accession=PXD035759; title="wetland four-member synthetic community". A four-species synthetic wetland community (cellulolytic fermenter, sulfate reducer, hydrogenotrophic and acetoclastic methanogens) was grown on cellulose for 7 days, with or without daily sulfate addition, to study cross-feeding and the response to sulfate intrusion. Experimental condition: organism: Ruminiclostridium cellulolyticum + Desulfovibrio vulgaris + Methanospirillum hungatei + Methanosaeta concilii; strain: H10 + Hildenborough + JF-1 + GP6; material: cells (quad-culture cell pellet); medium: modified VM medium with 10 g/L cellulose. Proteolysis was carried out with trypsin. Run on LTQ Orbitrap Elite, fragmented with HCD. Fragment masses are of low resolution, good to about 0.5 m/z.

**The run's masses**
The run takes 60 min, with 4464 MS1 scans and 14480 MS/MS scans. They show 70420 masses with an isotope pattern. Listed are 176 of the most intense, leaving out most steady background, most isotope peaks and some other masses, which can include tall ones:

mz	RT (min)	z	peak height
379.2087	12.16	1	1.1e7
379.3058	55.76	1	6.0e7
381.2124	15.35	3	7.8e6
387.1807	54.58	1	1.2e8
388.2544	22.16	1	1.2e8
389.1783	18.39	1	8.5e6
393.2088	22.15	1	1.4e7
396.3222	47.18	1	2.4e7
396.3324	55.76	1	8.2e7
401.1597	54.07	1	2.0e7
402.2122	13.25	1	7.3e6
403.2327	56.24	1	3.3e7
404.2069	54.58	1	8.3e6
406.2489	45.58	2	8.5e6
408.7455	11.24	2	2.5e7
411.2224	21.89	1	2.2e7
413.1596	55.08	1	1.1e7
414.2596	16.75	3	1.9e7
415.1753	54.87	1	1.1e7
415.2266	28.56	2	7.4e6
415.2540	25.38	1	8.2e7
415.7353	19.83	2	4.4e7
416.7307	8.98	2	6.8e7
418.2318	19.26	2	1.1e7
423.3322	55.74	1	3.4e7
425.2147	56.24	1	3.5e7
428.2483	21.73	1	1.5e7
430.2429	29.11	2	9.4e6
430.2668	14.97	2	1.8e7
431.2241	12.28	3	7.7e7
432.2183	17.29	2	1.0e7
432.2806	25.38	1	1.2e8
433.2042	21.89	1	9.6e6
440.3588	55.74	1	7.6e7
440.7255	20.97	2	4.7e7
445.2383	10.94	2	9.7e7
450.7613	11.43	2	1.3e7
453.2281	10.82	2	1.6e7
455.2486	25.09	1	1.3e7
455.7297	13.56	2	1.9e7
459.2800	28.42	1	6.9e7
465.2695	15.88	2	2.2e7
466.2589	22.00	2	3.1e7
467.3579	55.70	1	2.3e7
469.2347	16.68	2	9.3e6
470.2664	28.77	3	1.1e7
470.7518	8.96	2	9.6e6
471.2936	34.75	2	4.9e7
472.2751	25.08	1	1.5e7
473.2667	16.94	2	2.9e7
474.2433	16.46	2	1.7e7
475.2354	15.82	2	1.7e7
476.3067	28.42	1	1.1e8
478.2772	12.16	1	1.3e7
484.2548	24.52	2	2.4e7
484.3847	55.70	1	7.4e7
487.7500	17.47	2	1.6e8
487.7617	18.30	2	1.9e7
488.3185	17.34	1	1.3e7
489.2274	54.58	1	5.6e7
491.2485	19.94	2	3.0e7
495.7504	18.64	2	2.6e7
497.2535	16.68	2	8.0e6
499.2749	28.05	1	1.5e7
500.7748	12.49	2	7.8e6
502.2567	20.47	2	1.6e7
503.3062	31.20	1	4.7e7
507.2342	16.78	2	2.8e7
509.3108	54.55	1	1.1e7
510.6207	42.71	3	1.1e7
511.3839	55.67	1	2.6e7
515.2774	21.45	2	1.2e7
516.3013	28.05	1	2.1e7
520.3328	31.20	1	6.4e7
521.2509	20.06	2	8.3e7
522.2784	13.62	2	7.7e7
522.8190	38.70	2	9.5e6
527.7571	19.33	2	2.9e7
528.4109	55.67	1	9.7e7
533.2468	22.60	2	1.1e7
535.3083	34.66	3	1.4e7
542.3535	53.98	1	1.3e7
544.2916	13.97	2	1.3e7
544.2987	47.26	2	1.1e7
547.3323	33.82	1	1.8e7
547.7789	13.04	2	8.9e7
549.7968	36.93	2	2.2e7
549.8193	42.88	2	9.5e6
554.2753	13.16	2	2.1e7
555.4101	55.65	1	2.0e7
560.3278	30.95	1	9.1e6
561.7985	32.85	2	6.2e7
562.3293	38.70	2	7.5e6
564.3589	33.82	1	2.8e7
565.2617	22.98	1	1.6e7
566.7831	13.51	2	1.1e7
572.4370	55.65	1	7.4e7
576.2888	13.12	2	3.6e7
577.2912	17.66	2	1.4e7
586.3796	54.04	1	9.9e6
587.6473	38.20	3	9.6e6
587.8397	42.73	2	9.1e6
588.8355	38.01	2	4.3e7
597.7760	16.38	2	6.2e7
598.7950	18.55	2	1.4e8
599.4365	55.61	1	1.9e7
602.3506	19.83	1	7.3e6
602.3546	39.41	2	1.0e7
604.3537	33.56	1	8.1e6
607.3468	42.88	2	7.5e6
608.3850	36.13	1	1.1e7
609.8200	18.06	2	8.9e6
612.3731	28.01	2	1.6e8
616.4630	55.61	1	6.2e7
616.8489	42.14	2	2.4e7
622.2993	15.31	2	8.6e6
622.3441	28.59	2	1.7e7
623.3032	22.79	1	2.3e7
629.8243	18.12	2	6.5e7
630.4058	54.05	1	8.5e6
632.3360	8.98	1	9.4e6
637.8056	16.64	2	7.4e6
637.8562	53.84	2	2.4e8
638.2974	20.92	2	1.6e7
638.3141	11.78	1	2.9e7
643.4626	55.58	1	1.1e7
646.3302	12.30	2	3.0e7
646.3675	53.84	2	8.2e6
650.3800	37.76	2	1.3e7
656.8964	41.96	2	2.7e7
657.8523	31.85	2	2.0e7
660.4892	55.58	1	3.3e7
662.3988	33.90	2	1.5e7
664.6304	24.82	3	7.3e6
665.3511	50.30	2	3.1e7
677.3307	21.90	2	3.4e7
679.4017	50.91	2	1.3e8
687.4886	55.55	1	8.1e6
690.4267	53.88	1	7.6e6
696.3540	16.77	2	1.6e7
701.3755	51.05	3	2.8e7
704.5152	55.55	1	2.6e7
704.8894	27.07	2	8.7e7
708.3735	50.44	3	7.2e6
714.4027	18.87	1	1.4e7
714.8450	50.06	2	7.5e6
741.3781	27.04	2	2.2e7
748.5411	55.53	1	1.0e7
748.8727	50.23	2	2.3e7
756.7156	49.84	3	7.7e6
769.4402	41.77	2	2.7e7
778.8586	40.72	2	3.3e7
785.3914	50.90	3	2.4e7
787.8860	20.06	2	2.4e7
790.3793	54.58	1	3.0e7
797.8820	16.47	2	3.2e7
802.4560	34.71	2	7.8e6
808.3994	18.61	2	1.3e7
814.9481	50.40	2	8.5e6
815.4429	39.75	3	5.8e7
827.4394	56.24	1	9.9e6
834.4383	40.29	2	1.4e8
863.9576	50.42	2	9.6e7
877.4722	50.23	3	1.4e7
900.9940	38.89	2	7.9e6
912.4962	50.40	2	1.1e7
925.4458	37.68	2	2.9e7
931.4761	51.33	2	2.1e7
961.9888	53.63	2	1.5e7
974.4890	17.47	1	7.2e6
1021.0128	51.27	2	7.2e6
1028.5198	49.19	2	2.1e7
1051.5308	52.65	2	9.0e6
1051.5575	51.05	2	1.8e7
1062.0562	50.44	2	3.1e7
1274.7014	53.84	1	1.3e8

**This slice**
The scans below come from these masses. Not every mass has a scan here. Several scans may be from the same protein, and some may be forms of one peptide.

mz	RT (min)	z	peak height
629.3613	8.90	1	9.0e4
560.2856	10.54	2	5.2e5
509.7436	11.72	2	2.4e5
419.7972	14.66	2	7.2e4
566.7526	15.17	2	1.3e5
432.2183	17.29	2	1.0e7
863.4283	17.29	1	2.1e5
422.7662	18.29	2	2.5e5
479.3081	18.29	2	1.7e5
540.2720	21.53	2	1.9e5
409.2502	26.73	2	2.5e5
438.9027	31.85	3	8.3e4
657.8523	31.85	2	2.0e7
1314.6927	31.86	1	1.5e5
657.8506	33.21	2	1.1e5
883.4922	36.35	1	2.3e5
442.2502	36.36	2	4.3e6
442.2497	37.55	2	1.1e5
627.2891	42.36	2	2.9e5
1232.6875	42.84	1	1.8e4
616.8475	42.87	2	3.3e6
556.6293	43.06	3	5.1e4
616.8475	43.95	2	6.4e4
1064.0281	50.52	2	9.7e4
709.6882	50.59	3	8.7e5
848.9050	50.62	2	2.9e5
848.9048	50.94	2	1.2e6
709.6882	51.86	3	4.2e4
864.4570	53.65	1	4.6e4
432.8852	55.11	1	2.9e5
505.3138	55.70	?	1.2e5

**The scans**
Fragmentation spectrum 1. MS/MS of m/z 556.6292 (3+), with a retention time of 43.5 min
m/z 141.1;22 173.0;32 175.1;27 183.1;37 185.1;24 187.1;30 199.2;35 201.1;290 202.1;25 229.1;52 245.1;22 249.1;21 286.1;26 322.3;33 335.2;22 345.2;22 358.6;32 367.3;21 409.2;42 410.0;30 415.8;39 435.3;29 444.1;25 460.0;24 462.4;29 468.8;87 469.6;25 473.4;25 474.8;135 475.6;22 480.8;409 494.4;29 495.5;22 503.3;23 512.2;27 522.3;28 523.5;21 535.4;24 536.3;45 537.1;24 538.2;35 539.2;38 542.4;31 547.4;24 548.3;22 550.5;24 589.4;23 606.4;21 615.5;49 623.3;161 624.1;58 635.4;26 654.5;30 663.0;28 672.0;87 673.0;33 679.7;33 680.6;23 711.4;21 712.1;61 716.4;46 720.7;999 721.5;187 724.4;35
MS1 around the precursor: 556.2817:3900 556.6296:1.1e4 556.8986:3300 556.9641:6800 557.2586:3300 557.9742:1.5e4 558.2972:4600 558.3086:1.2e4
Best match: DLPIRYGETSTLFR
Confidence: 0.98
Other contenders: none in contention
Protein: Threonine--tRNA ligase (thrS, B8I1C9)
Fragment assignments:
175.1 y1
201.1 a2
229.1 b2
435.3 y3
474.8 y12-H2O^3
480.8 y12^3
536.3 y4
623.3 y5
624.1 y5+i
672.0 y11^2
720.7 y12^2
724.4 y6

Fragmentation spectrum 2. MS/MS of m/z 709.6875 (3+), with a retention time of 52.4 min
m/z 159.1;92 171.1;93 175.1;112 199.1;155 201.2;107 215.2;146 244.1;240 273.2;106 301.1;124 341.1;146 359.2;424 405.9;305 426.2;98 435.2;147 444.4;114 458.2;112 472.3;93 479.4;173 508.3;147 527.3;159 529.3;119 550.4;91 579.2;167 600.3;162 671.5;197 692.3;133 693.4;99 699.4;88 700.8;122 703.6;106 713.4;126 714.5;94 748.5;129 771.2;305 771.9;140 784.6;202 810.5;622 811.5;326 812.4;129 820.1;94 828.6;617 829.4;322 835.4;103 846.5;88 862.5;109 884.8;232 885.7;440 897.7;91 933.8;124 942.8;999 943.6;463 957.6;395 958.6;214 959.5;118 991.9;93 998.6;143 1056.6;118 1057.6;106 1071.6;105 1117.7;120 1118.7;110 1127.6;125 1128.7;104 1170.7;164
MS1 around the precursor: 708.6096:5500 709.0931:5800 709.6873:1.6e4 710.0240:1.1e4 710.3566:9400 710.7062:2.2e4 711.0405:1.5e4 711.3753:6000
Best match: SGVDLDGNGGKAVFPYDFLR
Confidence: 0.99
Other contenders: none in contention
Protein: Uncharacterized protein (Ccel_3182, B8I0E6)
Fragment assignments:
175.1 y1
244.1 b3
341.1 b4-H2O
359.2 b4
405.9 y6^2
435.2 y3
472.3 b5
479.4 y7^2
527.3 b12-H2O^2
550.4 y4
713.4 y5
771.2 y14^2
810.5 y6
811.5 y6+i
828.6 y15^2
942.8 y17^2
957.6 y7
958.6 y7+i
991.9 y18^2
1056.6 y8
1071.6 b12
1127.6 y9
1128.7 y9+i
1170.7 b13

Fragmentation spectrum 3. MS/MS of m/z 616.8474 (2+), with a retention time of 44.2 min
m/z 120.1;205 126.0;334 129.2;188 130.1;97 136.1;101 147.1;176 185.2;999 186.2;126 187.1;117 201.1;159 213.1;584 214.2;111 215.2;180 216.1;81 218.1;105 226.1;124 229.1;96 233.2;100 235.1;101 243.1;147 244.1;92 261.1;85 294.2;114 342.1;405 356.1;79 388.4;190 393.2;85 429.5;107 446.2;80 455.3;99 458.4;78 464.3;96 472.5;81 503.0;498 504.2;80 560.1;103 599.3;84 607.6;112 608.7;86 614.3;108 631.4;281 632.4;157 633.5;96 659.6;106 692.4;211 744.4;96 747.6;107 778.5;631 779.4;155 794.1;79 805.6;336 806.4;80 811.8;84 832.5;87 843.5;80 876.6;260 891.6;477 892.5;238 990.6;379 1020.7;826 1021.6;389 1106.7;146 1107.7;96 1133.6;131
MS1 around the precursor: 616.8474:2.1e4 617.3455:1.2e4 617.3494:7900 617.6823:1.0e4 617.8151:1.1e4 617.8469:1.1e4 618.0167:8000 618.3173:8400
Best match: VLELFQDGIAK
Confidence: 0.99
Other contenders: none in contention
Protein: Uncharacterized protein (Ccel_3182, B8I0E6)
Fragment assignments:
120.1 immonium F
129.2 y1-H2O
147.1 y1
185.2 a2
201.1 y2-NH3
213.1 b2
218.1 y2
342.1 b3
388.4 y4
446.2 y8^2
455.3 b4
503.0 y5
504.2 y5+i
614.3 y6-NH3
631.4 y6
778.5 y7
779.4 y7+i
891.6 y8
892.5 y8+i
1020.7 y9
1021.6 y9+i
1133.6 y10

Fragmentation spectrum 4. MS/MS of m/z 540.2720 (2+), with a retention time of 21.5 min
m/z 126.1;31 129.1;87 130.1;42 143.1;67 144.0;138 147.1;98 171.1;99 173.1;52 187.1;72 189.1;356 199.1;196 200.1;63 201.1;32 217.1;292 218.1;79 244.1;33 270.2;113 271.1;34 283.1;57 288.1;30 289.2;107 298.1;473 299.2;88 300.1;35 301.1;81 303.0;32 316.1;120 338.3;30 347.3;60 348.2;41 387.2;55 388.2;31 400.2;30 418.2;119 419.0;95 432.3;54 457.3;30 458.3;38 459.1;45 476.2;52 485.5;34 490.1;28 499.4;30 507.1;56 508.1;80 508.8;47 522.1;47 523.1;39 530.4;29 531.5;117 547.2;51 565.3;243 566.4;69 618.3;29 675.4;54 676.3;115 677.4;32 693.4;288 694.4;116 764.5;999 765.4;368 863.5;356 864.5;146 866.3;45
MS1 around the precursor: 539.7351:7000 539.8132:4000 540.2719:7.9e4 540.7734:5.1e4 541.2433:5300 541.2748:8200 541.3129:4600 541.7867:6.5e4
Best match: DTVAQFEAAK
Confidence: 0.99
Other contenders: none in contention
Protein: Large ribosomal subunit protein uL18 (rplE, F4BZU4, Methanothrix soehngenii)
Fragment assignments:
129.1 y1-H2O
147.1 y1
189.1 a2
199.1 b2-H2O
217.1 b2
218.1 y2
288.1 a3
289.2 y3
298.1 b3-H2O
316.1 b3
347.3 y6^2
387.2 b4
400.2 y4-H2O
418.2 y4
432.3 y8^2
531.5 precursor-H2O^2
547.2 y5-H2O
565.3 y5
566.4 y5+i
675.4 y6-H2O
676.3 y6-NH3
677.4 y6-NH3+i
693.4 y6
694.4 y6+i
764.5 y7
765.4 y7+i
863.5 y8
864.5 y8+i

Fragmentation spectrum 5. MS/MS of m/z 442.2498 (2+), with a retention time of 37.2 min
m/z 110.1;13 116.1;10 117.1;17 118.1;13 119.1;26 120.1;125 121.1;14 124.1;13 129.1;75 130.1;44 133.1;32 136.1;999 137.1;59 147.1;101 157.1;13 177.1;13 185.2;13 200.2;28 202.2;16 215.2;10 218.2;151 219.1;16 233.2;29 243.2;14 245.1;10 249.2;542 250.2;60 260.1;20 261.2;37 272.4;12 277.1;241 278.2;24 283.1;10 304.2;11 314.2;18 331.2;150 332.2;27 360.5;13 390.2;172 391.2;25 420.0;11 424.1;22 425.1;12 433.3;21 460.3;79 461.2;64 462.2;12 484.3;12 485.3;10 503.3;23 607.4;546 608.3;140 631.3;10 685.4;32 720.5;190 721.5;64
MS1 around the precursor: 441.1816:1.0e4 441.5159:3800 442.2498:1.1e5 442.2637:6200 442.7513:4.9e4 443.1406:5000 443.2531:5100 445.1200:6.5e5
Best match: YLFELAK
Confidence: 0.99
Other contenders: none in contention
Protein: Translation initiation factor IF-3 (infC, B8I0U0)
Fragment assignments:
120.1 immonium F
129.1 y1-H2O
147.1 y1
200.2 y2-H2O
218.2 y2
249.2 a2
277.1 b2
331.2 y3
424.1 b3
433.3 precursor-H2O^2
460.3 y4
607.4 y5
608.3 y5+i
720.5 y6
721.5 y6+i

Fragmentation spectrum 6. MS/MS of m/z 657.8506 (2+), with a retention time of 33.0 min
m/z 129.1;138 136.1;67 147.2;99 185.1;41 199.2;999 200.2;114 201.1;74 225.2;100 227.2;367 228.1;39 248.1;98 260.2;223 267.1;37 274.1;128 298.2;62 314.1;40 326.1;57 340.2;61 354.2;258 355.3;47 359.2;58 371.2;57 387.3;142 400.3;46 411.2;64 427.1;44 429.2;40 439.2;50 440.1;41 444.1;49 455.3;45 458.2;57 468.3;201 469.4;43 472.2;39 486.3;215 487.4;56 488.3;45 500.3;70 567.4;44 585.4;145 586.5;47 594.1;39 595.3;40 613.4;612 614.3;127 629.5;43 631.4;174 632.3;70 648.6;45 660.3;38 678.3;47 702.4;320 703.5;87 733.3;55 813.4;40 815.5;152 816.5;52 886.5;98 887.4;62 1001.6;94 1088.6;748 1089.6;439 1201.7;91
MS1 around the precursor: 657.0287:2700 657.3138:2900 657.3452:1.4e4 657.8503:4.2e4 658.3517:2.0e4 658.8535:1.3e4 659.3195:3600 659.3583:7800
Best match: IISDAIAYGYTK
Confidence: 0.99
Other contenders: none in contention
Protein: Uncharacterized protein (Ccel_3182, B8I0E6)
Fragment assignments:
129.1 y1-H2O
136.1 immonium Y
147.2 y1
199.2 a2
227.2 b2
248.1 y2
314.1 b3
429.2 b4
468.3 y4
469.4 y4+i
500.3 b5
585.4 a6
613.4 b6
631.4 y5
632.3 y5+i
702.4 y6
703.5 y6+i
815.5 y7
816.5 y7+i
886.5 y8
887.4 y8+i
1001.6 y9
1088.6 y10
1089.6 y10+i
1201.7 y11

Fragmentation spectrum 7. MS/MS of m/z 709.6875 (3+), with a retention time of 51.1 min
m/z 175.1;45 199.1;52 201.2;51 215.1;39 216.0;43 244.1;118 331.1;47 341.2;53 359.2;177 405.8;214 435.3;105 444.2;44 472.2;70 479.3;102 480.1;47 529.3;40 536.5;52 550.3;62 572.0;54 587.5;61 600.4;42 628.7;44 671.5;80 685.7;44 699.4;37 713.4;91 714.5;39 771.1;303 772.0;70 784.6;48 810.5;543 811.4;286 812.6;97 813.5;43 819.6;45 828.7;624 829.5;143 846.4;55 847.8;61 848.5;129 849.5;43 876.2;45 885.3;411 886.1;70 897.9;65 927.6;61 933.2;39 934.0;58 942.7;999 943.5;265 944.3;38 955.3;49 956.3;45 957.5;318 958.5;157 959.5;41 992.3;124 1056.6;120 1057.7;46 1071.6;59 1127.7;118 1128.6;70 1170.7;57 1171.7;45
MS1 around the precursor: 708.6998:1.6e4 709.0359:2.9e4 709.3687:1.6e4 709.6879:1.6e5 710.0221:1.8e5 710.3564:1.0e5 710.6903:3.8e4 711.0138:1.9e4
Same precursor as scan 2. The peaks in common include that scan's y7, y7^2, y8, y9, y14^2, y15^2, y17^2 and y18^2.
Best match: SGVDLDGNGGKAVFPYDFLR
Confidence: 0.99
Other contenders: none in contention
Protein: Uncharacterized protein (Ccel_3182, B8I0E6)
Fragment assignments:
175.1 y1
244.1 b3
331.1 a4
341.2 b4-H2O
359.2 b4
405.8 y6^2
435.3 y3
444.2 a5
472.2 b5
479.3 y7^2
536.5 b12^2
550.3 y4
713.4 y5
714.5 y5+i
771.1 y14^2
810.5 y6
811.4 y6+i
828.7 y15^2
885.3 y16^2
942.7 y17^2
957.5 y7
958.5 y7+i
992.3 y18^2
1056.6 y8
1057.7 y8+i
1071.6 b12
1127.7 y9
1128.6 y9+i
1170.7 b13
1171.7 b13+i

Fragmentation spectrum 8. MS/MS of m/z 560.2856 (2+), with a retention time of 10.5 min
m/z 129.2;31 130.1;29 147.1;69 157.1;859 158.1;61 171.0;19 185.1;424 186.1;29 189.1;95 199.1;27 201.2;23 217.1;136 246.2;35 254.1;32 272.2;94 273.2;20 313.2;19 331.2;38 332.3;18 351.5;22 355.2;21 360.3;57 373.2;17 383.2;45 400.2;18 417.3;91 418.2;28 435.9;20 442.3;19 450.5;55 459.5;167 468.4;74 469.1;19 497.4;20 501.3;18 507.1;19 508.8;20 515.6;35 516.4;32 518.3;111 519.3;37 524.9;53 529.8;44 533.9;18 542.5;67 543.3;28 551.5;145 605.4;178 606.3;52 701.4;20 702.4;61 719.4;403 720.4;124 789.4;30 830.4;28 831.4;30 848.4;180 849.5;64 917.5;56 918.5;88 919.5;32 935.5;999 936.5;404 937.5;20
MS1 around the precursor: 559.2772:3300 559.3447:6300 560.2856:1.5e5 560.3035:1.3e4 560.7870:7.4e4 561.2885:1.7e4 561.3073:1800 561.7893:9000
Best match: ALSENSTGNVK
Confidence: 0.99
Other contenders: none in contention
Protein: Uncharacterized protein (Ccel_2812, B8I7N5)
Fragment assignments:
129.2 y1-H2O
147.1 y1
157.1 a2
185.1 b2
246.2 y2
254.1 b3-H2O
272.2 b3
360.3 y3
383.2 b4-H2O
417.3 y4
418.2 y4+i
459.5 y9-H2O^2
468.4 y9^2
518.3 y5
519.3 y5+i
524.9 y10^2
551.5 precursor-H2O^2
605.4 y6
606.3 y6+i
701.4 y7-H2O
702.4 y7-NH3
719.4 y7
720.4 y7+i
830.4 y8-H2O
831.4 y8-NH3
848.4 y8
849.5 y8+i
917.5 y9-H2O
918.5 y9-NH3
919.5 y9-NH3+i
935.5 y9
936.5 y9+i

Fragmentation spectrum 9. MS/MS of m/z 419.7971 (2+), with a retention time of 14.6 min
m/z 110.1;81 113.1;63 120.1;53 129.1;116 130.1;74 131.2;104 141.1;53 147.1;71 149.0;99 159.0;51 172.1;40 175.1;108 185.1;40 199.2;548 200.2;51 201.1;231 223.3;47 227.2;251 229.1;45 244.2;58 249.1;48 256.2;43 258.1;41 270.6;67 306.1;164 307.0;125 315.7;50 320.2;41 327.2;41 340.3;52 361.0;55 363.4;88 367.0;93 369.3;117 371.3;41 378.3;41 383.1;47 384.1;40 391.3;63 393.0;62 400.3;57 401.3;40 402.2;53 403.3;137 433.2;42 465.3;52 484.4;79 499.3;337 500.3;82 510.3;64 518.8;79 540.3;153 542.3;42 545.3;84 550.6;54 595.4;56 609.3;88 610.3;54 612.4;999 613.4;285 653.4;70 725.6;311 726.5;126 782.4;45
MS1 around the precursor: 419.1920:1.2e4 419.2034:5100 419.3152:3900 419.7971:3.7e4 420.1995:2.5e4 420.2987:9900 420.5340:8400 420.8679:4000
Best match: ILIVRPK
Confidence: 0.99
Other contenders: none in contention
Protein: Uncharacterized protein (Ccel_3182, B8I0E6)
Fragment assignments:
129.1 y1-H2O
147.1 y1
199.2 a2
227.2 b2
244.2 y2
340.3 b3
363.4 y6^2
400.3 y3
499.3 y4
500.3 y4+i
612.4 y5
613.4 y5+i
725.6 y6
726.5 y6+i

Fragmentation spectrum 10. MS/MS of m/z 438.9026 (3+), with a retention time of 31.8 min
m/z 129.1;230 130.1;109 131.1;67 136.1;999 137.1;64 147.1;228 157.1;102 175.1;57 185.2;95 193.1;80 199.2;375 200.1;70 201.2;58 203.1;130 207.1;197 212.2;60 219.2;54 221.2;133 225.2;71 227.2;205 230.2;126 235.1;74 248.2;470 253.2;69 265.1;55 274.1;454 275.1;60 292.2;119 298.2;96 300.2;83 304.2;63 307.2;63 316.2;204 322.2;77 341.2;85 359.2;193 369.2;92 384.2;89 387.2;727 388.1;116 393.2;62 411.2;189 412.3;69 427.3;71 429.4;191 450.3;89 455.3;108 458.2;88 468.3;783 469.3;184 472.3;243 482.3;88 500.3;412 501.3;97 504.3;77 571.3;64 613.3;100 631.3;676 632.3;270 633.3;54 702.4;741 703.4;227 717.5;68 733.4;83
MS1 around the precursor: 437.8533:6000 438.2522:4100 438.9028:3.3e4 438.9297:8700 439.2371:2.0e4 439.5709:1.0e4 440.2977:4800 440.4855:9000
Same neutral mass as scan 6, at another charge. Recurring here: that scan's b4, b5, b6, y1, y2, y4, y5 and y6.
Best match: IISDAIAYGYTK
Confidence: 0.99
Other contenders: none in contention
Protein: Uncharacterized protein (Ccel_3182, B8I0E6)
Fragment assignments:
129.1 y1-H2O
136.1 immonium Y
147.1 y1
199.2 a2
227.2 b2
230.2 y2-H2O
248.2 y2
298.2 b6-H2O^2
316.2 y5^2
393.2 y3-H2O
411.2 y3
412.3 y3+i
429.4 b4
450.3 y4-H2O
468.3 y4
469.3 y4+i
472.3 a5
482.3 b5-H2O
500.3 b5
613.3 b6
631.3 y5
632.3 y5+i
702.4 y6
703.4 y6+i

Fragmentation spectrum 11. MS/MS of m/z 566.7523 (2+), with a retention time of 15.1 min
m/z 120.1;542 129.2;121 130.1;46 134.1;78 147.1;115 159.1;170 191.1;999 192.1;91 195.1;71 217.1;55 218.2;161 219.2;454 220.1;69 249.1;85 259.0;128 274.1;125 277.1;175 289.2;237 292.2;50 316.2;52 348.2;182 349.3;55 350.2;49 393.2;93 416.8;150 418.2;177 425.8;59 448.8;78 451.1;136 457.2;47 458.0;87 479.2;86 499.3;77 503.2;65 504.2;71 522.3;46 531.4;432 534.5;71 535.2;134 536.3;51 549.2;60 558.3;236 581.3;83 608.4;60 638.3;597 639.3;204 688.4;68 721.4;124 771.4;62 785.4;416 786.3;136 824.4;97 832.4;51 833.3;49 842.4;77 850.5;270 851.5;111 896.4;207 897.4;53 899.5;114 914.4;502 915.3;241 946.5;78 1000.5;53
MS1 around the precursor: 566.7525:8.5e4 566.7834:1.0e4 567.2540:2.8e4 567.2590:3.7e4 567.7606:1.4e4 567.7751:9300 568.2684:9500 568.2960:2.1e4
Best match: AFEM(ox)GYEAAK
Confidence: 0.99
Other contenders: none in contention
Protein: Pyruvate ferredoxin/flavodoxin oxidoreductase (Ccel_1390, B8I1E6)
Fragment assignments:
120.1 immonium F
129.2 y1-H2O
147.1 y1
191.1 a2
218.2 y2
219.2 b2
289.2 y3
348.2 b3
393.2 y7^2
418.2 y4
458.0 y8^2
522.3 y9-H2O^2
531.4 y9^2
581.3 y5
638.3 y6
639.3 y6+i
785.4 y7
786.3 y7+i
896.4 y8-H2O
914.4 y8

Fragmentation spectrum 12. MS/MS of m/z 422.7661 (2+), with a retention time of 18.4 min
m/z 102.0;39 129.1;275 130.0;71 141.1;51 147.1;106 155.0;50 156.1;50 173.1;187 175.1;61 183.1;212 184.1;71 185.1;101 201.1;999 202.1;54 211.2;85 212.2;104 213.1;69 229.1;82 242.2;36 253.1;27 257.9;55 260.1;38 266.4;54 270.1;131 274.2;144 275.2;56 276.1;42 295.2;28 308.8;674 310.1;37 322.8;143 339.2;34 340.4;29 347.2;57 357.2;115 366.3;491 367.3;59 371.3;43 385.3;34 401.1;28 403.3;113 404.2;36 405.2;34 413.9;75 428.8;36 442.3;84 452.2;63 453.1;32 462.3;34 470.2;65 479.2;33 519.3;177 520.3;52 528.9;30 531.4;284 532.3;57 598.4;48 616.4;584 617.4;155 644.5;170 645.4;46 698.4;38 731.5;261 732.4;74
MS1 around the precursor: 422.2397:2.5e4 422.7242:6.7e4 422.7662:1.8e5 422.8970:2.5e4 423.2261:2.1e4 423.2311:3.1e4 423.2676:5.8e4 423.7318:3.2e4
Best match: ISIKEVR
Confidence: 0.50
Other contenders: ISLKEVR [0.50]
Protein: Translation initiation factor IF-3 (infC, B8I0U0)
Fragment assignments for the first candidate:
173.1 a2
175.1 y1
183.1 b2-H2O
201.1 b2
274.2 y2
322.8 y5^2
366.3 y6^2
385.3 y3-H2O
403.3 y3
404.2 y3+i
442.3 b4
531.4 y4
532.3 y4+i
644.5 y5
645.4 y5+i
731.5 y6
732.4 y6+i

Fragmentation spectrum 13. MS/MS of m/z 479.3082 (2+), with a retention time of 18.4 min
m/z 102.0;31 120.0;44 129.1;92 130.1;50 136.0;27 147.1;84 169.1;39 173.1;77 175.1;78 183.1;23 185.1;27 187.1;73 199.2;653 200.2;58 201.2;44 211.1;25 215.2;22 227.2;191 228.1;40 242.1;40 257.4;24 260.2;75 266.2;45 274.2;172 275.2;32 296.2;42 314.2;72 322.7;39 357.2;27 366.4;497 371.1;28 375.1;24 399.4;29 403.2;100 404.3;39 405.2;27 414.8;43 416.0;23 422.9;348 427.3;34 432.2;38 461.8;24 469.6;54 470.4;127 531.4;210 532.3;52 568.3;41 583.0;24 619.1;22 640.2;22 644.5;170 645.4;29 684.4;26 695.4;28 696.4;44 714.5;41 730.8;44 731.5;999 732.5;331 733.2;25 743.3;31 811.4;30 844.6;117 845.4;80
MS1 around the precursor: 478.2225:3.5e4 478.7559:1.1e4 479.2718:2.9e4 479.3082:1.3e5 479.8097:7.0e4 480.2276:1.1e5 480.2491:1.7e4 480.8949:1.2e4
Best match: IISIKEVR
Confidence: 0.95
Other contenders: none in contention
Protein: Translation initiation factor IF-3 (infC, B8I0U0)
Fragment assignments:
175.1 y1
199.2 a2
227.2 b2
274.2 y2
296.2 b3-H2O
314.2 b3
366.4 y6^2
403.2 y3
404.3 y3+i
422.9 y7^2
427.3 b4
470.4 precursor-H2O^2
531.4 y4
532.3 y4+i
644.5 y5
645.4 y5+i
684.4 b6
714.5 y6-NH3
731.5 y6
732.5 y6+i
844.6 y7
845.4 y7+i

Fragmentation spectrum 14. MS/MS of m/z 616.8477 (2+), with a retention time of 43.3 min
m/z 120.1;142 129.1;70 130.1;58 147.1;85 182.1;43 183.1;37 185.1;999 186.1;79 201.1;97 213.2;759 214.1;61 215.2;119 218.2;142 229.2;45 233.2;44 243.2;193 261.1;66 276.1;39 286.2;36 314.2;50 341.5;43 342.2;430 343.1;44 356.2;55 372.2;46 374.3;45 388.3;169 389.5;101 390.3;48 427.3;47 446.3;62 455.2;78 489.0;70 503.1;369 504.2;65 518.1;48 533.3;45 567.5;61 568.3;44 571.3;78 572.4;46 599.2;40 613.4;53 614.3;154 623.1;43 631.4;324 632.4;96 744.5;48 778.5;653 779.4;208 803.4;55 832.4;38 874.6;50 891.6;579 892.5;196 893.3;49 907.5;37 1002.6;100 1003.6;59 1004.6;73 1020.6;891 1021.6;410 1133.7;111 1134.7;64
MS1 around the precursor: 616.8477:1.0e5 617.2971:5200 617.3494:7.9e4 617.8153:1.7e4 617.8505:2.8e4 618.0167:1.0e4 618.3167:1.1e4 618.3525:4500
Same precursor as scan 3. The peaks in common include that scan's y4, y5, y6, y7, y8, y8^2, y9 and y10.
Best match: VLELFQDGIAK
Confidence: 0.99
Other contenders: none in contention
Protein: Uncharacterized protein (Ccel_3182, B8I0E6)
Fragment assignments:
120.1 immonium F
129.1 y1-H2O
147.1 y1
185.1 a2
201.1 y2-NH3
213.2 b2
218.2 y2
243.2 y5-H2O^2
342.2 b3
388.3 y4
427.3 a4
446.3 y8^2
455.2 b4
503.1 y5
504.2 y5+i
567.5 y10^2
613.4 y6-H2O
614.3 y6-NH3
631.4 y6
632.4 y6+i
778.5 y7
779.4 y7+i
891.6 y8
892.5 y8+i
1002.6 y9-H2O
1020.6 y9
1021.6 y9+i
1133.7 y10
1134.7 y10+i

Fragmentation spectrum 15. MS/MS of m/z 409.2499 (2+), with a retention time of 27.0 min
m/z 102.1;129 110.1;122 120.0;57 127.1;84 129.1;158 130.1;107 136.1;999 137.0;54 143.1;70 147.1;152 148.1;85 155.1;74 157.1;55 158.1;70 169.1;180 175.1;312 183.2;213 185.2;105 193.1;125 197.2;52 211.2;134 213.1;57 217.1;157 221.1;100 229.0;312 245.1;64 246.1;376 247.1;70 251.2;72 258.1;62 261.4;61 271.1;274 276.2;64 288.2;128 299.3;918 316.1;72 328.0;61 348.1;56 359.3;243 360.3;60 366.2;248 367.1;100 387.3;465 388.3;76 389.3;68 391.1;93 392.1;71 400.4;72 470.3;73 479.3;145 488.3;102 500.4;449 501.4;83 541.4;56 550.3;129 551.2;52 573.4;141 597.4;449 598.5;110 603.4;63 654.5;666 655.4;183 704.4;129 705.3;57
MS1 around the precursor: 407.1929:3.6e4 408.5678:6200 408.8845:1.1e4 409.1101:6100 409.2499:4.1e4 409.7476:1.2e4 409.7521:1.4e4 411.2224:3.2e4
Best match: YGPLVLR
Confidence: 0.99
Other contenders: none in contention
Protein: Peptidase membrane zinc metallopeptidase putative (Ccel_1531, B8I257)
Fragment assignments:
157.1 y1-H2O
158.1 y1-NH3
175.1 y1
193.1 a2
221.1 b2
288.2 y2
299.3 y5^2
387.3 y3
388.3 y3+i
400.4 precursor-H2O^2
500.4 y4
501.4 y4+i
597.4 y5
598.5 y5+i
654.5 y6
655.4 y6+i

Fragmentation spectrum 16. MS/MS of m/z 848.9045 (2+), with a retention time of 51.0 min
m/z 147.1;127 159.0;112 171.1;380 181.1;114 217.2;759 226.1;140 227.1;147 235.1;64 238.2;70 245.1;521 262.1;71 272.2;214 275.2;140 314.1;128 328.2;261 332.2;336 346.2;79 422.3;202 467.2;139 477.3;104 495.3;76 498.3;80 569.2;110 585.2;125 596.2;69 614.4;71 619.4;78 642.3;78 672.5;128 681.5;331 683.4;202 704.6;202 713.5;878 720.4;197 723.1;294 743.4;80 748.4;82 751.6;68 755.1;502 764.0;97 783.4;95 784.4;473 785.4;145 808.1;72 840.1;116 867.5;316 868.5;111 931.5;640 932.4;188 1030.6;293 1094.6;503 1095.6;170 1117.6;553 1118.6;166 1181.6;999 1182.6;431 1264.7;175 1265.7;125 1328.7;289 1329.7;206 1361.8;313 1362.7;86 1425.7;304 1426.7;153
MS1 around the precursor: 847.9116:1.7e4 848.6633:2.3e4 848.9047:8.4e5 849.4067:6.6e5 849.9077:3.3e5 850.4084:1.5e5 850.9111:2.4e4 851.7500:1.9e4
Best match: IGTPFSYFTNM(ox)FQK
Confidence: 0.99
Other contenders: none in contention
Protein: Uncharacterized protein (Ccel_3182, B8I0E6)
Fragment assignments:
147.1 y1
171.1 b2
272.2 b3
275.2 y2
422.3 y3
498.3 b5-H2O
569.2 y4
585.2 b6-H2O
683.4 y5
704.6 y11-H2O^2
713.5 y11^2
748.4 b7-H2O
764.0 y12^2
783.4 y13-H2O^2
784.4 y6
785.4 y6+i
840.1 precursor-H2O^2
931.5 y7
932.4 y7+i
1094.6 y8
1095.6 y8+i
1181.6 y9
1182.6 y9+i
1328.7 y10
1329.7 y10+i
1425.7 y11
1426.7 y11+i

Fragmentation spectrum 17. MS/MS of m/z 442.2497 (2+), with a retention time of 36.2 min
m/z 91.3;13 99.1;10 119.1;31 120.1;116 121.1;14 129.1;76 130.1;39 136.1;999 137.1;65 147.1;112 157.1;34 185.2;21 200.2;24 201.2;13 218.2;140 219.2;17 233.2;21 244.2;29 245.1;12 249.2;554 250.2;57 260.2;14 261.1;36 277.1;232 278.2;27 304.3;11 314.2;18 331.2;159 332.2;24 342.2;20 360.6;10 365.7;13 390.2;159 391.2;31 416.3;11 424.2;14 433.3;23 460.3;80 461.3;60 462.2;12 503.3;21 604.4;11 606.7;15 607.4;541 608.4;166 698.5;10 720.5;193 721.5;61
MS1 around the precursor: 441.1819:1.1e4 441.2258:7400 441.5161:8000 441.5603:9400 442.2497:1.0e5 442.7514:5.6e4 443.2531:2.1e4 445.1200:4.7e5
The same precursor as scan 5. Shared peaks include that scan's b2, y1, y2, y3, y4, y5 and y6.
Best match: YLFELAK
Confidence: 0.99
Other contenders: none in contention
Protein: Translation initiation factor IF-3 (infC, B8I0U0)
Fragment assignments:
120.1 immonium F
129.1 y1-H2O
147.1 y1
200.2 y2-H2O
218.2 y2
249.2 a2
277.1 b2
331.2 y3
433.3 precursor-H2O^2
460.3 y4
607.4 y5
608.4 y5+i
720.5 y6
721.5 y6+i

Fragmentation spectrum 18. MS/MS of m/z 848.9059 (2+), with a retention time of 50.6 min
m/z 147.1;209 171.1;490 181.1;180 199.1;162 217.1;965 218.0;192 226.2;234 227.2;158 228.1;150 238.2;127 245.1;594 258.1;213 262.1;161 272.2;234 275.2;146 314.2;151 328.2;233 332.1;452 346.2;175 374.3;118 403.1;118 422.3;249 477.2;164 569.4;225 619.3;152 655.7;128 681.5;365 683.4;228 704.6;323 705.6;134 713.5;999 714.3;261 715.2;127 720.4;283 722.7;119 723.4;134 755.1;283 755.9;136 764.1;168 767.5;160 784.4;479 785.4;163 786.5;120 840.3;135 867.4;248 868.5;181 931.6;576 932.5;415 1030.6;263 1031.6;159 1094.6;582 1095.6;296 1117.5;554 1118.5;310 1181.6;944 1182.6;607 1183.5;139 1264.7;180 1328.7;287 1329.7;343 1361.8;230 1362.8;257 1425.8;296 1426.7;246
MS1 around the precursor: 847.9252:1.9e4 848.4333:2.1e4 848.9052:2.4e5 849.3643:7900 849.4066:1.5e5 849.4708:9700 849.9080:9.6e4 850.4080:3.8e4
Same precursor as scan 16 and at about the same time. The peaks in common include that scan's y6, y7, y8, y9, y10, y11, y11^2 and y12^2.
Best match: IGTPFSYFTNM(ox)FQK
Confidence: 0.99
Other contenders: none in contention
Protein: Uncharacterized protein (Ccel_3182, B8I0E6)
Fragment assignments:
147.1 y1
171.1 b2
272.2 b3
275.2 y2
422.3 y3
569.4 y4
683.4 y5
704.6 y11-H2O^2
713.5 y11^2
755.1 y12-H2O^2
764.1 y12^2
767.5 y6-NH3
784.4 y6
785.4 y6+i
840.3 precursor-H2O^2
931.6 y7
932.5 y7+i
1094.6 y8
1095.6 y8+i
1181.6 y9
1182.6 y9+i
1328.7 y10
1425.8 y11
1426.7 y11+i

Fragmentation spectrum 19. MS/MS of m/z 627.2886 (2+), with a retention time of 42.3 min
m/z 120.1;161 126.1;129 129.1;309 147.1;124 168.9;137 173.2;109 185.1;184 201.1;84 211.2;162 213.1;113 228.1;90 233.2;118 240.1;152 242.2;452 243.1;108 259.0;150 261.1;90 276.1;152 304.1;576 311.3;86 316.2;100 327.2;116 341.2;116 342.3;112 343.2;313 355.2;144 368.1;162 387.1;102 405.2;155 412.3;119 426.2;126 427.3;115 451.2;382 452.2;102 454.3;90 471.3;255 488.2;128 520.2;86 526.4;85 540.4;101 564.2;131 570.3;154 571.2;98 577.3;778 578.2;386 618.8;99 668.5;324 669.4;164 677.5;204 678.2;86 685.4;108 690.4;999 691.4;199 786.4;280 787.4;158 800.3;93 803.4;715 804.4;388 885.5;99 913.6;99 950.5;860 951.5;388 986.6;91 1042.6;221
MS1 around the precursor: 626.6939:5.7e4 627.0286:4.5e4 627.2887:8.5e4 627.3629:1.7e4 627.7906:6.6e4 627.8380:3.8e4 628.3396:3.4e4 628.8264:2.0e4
Best match: DGMFLLGDEEK
Confidence: 0.99
Other contenders: none in contention
Protein: Threonine--tRNA ligase (thrS, B8I1C9)
Fragment assignments:
120.1 immonium F
129.1 y1-H2O
147.1 y1
173.2 b2
276.1 y2 or a3
304.1 b3
405.2 y3
451.2 b4
452.2 b4+i
520.2 y4
564.2 b5
577.3 y5
578.2 y5+i
690.4 y6
691.4 y6+i
786.4 y7-NH3
787.4 y7-NH3+i
803.4 y7
804.4 y7+i
950.5 y8
951.5 y8+i

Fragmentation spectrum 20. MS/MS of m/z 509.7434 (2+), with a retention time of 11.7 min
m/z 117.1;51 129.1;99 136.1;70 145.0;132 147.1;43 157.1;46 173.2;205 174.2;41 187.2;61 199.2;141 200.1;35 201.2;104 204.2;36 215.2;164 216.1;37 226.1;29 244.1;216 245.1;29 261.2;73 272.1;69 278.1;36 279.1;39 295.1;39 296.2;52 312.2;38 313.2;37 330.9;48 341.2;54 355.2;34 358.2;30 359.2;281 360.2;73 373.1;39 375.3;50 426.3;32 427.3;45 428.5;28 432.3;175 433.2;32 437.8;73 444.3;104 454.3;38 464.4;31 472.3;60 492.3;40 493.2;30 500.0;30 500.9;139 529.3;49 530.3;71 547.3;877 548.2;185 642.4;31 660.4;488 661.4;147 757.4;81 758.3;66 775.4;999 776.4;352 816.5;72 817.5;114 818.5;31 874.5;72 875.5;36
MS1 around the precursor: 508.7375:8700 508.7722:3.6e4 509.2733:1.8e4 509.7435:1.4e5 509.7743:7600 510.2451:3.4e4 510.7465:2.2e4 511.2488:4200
Against scan 2, this peptide measures about 1108.57 Da lighter. The peaks in common include scan 2's b3, b4 and b5.
Best match: SGVDLDGNGGK
Confidence: 0.99
Other contenders: none in contention
Protein: Uncharacterized protein (Ccel_3182, B8I0E6)
Fragment assignments:
117.1 a2
129.1 y1-H2O
145.0 b2
147.1 y1
187.2 y2-NH3
204.2 y2
226.1 b3-H2O
244.1 b3
261.2 y3
341.2 b4-H2O
358.2 y4-NH3
359.2 b4
360.2 b4+i
375.3 y4
432.3 y5
433.2 y5+i
444.3 a5
454.3 b5-H2O
472.3 b5
500.9 precursor-H2O^2
529.3 y6-H2O
530.3 y6-NH3
547.3 y6
548.2 y6+i
642.4 y7-H2O
660.4 y7
661.4 y7+i
757.4 y8-H2O
775.4 y8
776.4 y8+i
874.5 y9
875.5 y9+i

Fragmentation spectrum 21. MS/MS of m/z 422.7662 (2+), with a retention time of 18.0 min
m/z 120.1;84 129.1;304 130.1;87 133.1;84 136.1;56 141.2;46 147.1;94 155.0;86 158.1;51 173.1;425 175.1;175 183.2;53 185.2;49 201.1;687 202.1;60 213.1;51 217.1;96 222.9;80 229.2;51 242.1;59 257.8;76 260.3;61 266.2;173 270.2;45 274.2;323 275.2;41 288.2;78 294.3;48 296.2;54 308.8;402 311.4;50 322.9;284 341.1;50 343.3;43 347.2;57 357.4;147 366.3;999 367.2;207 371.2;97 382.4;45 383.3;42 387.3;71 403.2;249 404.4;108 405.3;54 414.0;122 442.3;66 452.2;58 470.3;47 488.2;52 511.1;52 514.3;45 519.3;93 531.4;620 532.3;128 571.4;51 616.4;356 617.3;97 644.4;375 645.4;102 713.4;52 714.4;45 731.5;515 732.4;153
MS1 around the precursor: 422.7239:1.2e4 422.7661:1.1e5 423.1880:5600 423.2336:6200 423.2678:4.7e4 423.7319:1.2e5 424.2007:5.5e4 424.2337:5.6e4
Best match: ISIKEVR
Confidence: 0.50
Other contenders: ISLKEVR [0.50]
Protein: Translation initiation factor IF-3 (infC, B8I0U0)
Fragment assignments for the first candidate:
158.1 y1-NH3
173.1 a2
175.1 y1
183.2 b2-H2O
201.1 b2
266.2 y4^2
274.2 y2
296.2 b3-H2O
322.9 y5^2
357.4 y6-H2O^2
366.3 y6^2
403.2 y3
414.0 precursor-H2O^2
442.3 b4
514.3 y4-NH3
531.4 y4
532.3 y4+i
571.4 b5
644.4 y5
645.4 y5+i
713.4 y6-H2O
731.5 y6
732.4 y6+i

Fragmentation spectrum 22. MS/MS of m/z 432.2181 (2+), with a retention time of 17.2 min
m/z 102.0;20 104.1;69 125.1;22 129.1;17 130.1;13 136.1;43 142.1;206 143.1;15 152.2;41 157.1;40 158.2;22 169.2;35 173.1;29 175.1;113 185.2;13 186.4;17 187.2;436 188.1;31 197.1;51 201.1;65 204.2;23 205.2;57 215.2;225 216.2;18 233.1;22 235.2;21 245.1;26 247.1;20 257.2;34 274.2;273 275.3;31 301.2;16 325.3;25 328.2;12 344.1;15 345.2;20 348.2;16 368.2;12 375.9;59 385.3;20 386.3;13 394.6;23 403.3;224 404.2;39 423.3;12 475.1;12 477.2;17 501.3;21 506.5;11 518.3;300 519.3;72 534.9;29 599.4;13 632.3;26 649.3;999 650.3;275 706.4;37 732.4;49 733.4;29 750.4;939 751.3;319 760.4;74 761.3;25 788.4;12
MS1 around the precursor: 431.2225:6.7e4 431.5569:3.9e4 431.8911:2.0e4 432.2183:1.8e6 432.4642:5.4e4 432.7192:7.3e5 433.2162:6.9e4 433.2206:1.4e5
Best match: ITMDEVR
Confidence: 0.99
Other contenders: none in contention
Protein: Large ribosomal subunit protein uL11 (rplK, B8I5B5)
Fragment assignments:
104.1 immonium M
157.1 y1-H2O
175.1 y1
187.2 a2
197.1 b2-H2O
215.2 b2
257.2 y2-NH3
274.2 y2
385.3 y3-H2O
403.3 y3
404.2 y3+i
501.3 y4-NH3
518.3 y4
519.3 y4+i
632.3 y5-NH3
649.3 y5
650.3 y5+i
732.4 y6-H2O
750.4 y6
751.3 y6+i

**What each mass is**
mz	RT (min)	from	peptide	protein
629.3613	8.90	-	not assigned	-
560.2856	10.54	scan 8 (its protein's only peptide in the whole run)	ALSENSTGNVK	Uncharacterized protein (B8I7N5) (rests on one peptide)
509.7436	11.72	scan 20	SGVDLDGNGGK	Uncharacterized protein (B8I0E6)
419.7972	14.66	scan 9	ILIVRPK	Uncharacterized protein (B8I0E6)
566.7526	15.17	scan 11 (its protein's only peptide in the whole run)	AFEM(ox)GYEAAK	Pyruvate ferredoxin/flavodoxin oxidoreductase (B8I1E6) (rests on one peptide)
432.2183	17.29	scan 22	ITMDEVR	rplK
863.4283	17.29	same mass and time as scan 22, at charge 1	ITMDEVR	rplK
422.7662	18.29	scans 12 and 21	ISIKEVR (I or L uncertain)	infC
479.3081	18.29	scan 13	IISIKEVR	infC
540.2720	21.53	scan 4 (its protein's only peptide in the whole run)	DTVAQFEAAK	rplE (rests on one peptide)
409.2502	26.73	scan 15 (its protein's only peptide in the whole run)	YGPLVLR	Peptidase membrane zinc metallopeptidase putative (B8I257) (rests on one peptide)
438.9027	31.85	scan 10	IISDAIAYGYTK	Uncharacterized protein (B8I0E6)
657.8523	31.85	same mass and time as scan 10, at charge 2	IISDAIAYGYTK	Uncharacterized protein (B8I0E6)
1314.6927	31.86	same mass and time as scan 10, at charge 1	IISDAIAYGYTK	Uncharacterized protein (B8I0E6)
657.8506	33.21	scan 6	IISDAIAYGYTK	Uncharacterized protein (B8I0E6)
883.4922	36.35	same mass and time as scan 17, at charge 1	YLFELAK	infC
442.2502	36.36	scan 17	YLFELAK	infC
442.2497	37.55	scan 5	YLFELAK	infC
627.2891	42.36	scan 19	DGMFLLGDEEK	thrS
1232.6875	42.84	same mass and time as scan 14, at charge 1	VLELFQDGIAK	Uncharacterized protein (B8I0E6)
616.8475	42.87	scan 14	VLELFQDGIAK	Uncharacterized protein (B8I0E6)
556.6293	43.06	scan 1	DLPIRYGETSTLFR	thrS
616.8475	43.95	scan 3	VLELFQDGIAK	Uncharacterized protein (B8I0E6)
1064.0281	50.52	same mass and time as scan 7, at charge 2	SGVDLDGNGGKAVFPYDFLR	Uncharacterized protein (B8I0E6)
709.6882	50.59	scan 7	SGVDLDGNGGKAVFPYDFLR	Uncharacterized protein (B8I0E6)
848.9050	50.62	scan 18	IGTPFSYFTNM(ox)FQK	Uncharacterized protein (B8I0E6)
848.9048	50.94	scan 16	IGTPFSYFTNM(ox)FQK	Uncharacterized protein (B8I0E6)
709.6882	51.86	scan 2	SGVDLDGNGGKAVFPYDFLR	Uncharacterized protein (B8I0E6)
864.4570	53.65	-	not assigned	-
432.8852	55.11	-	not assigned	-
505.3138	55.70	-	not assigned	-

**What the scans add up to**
- Scans 1 and 19: 2 peptides of Threonine--tRNA ligase (thrS, B8I1C9). These scans cover residues 315-325 and 353-366 of its 645 residues.
- Scans 2, 3, 6, 7, 9, 10, 14, 16, 18 and 20: 6 peptides of Uncharacterized protein (Ccel_3182, B8I0E6). These scans cover residues 129-139, 151-157, 162-187 and 206-225 of its 236 residues.
- Scans 5, 12, 13, 17 and 21: 3 peptides of Translation initiation factor IF-3 (infC, B8I0U0). These scans cover residues 60-66 and 77-84 of its 164 residues.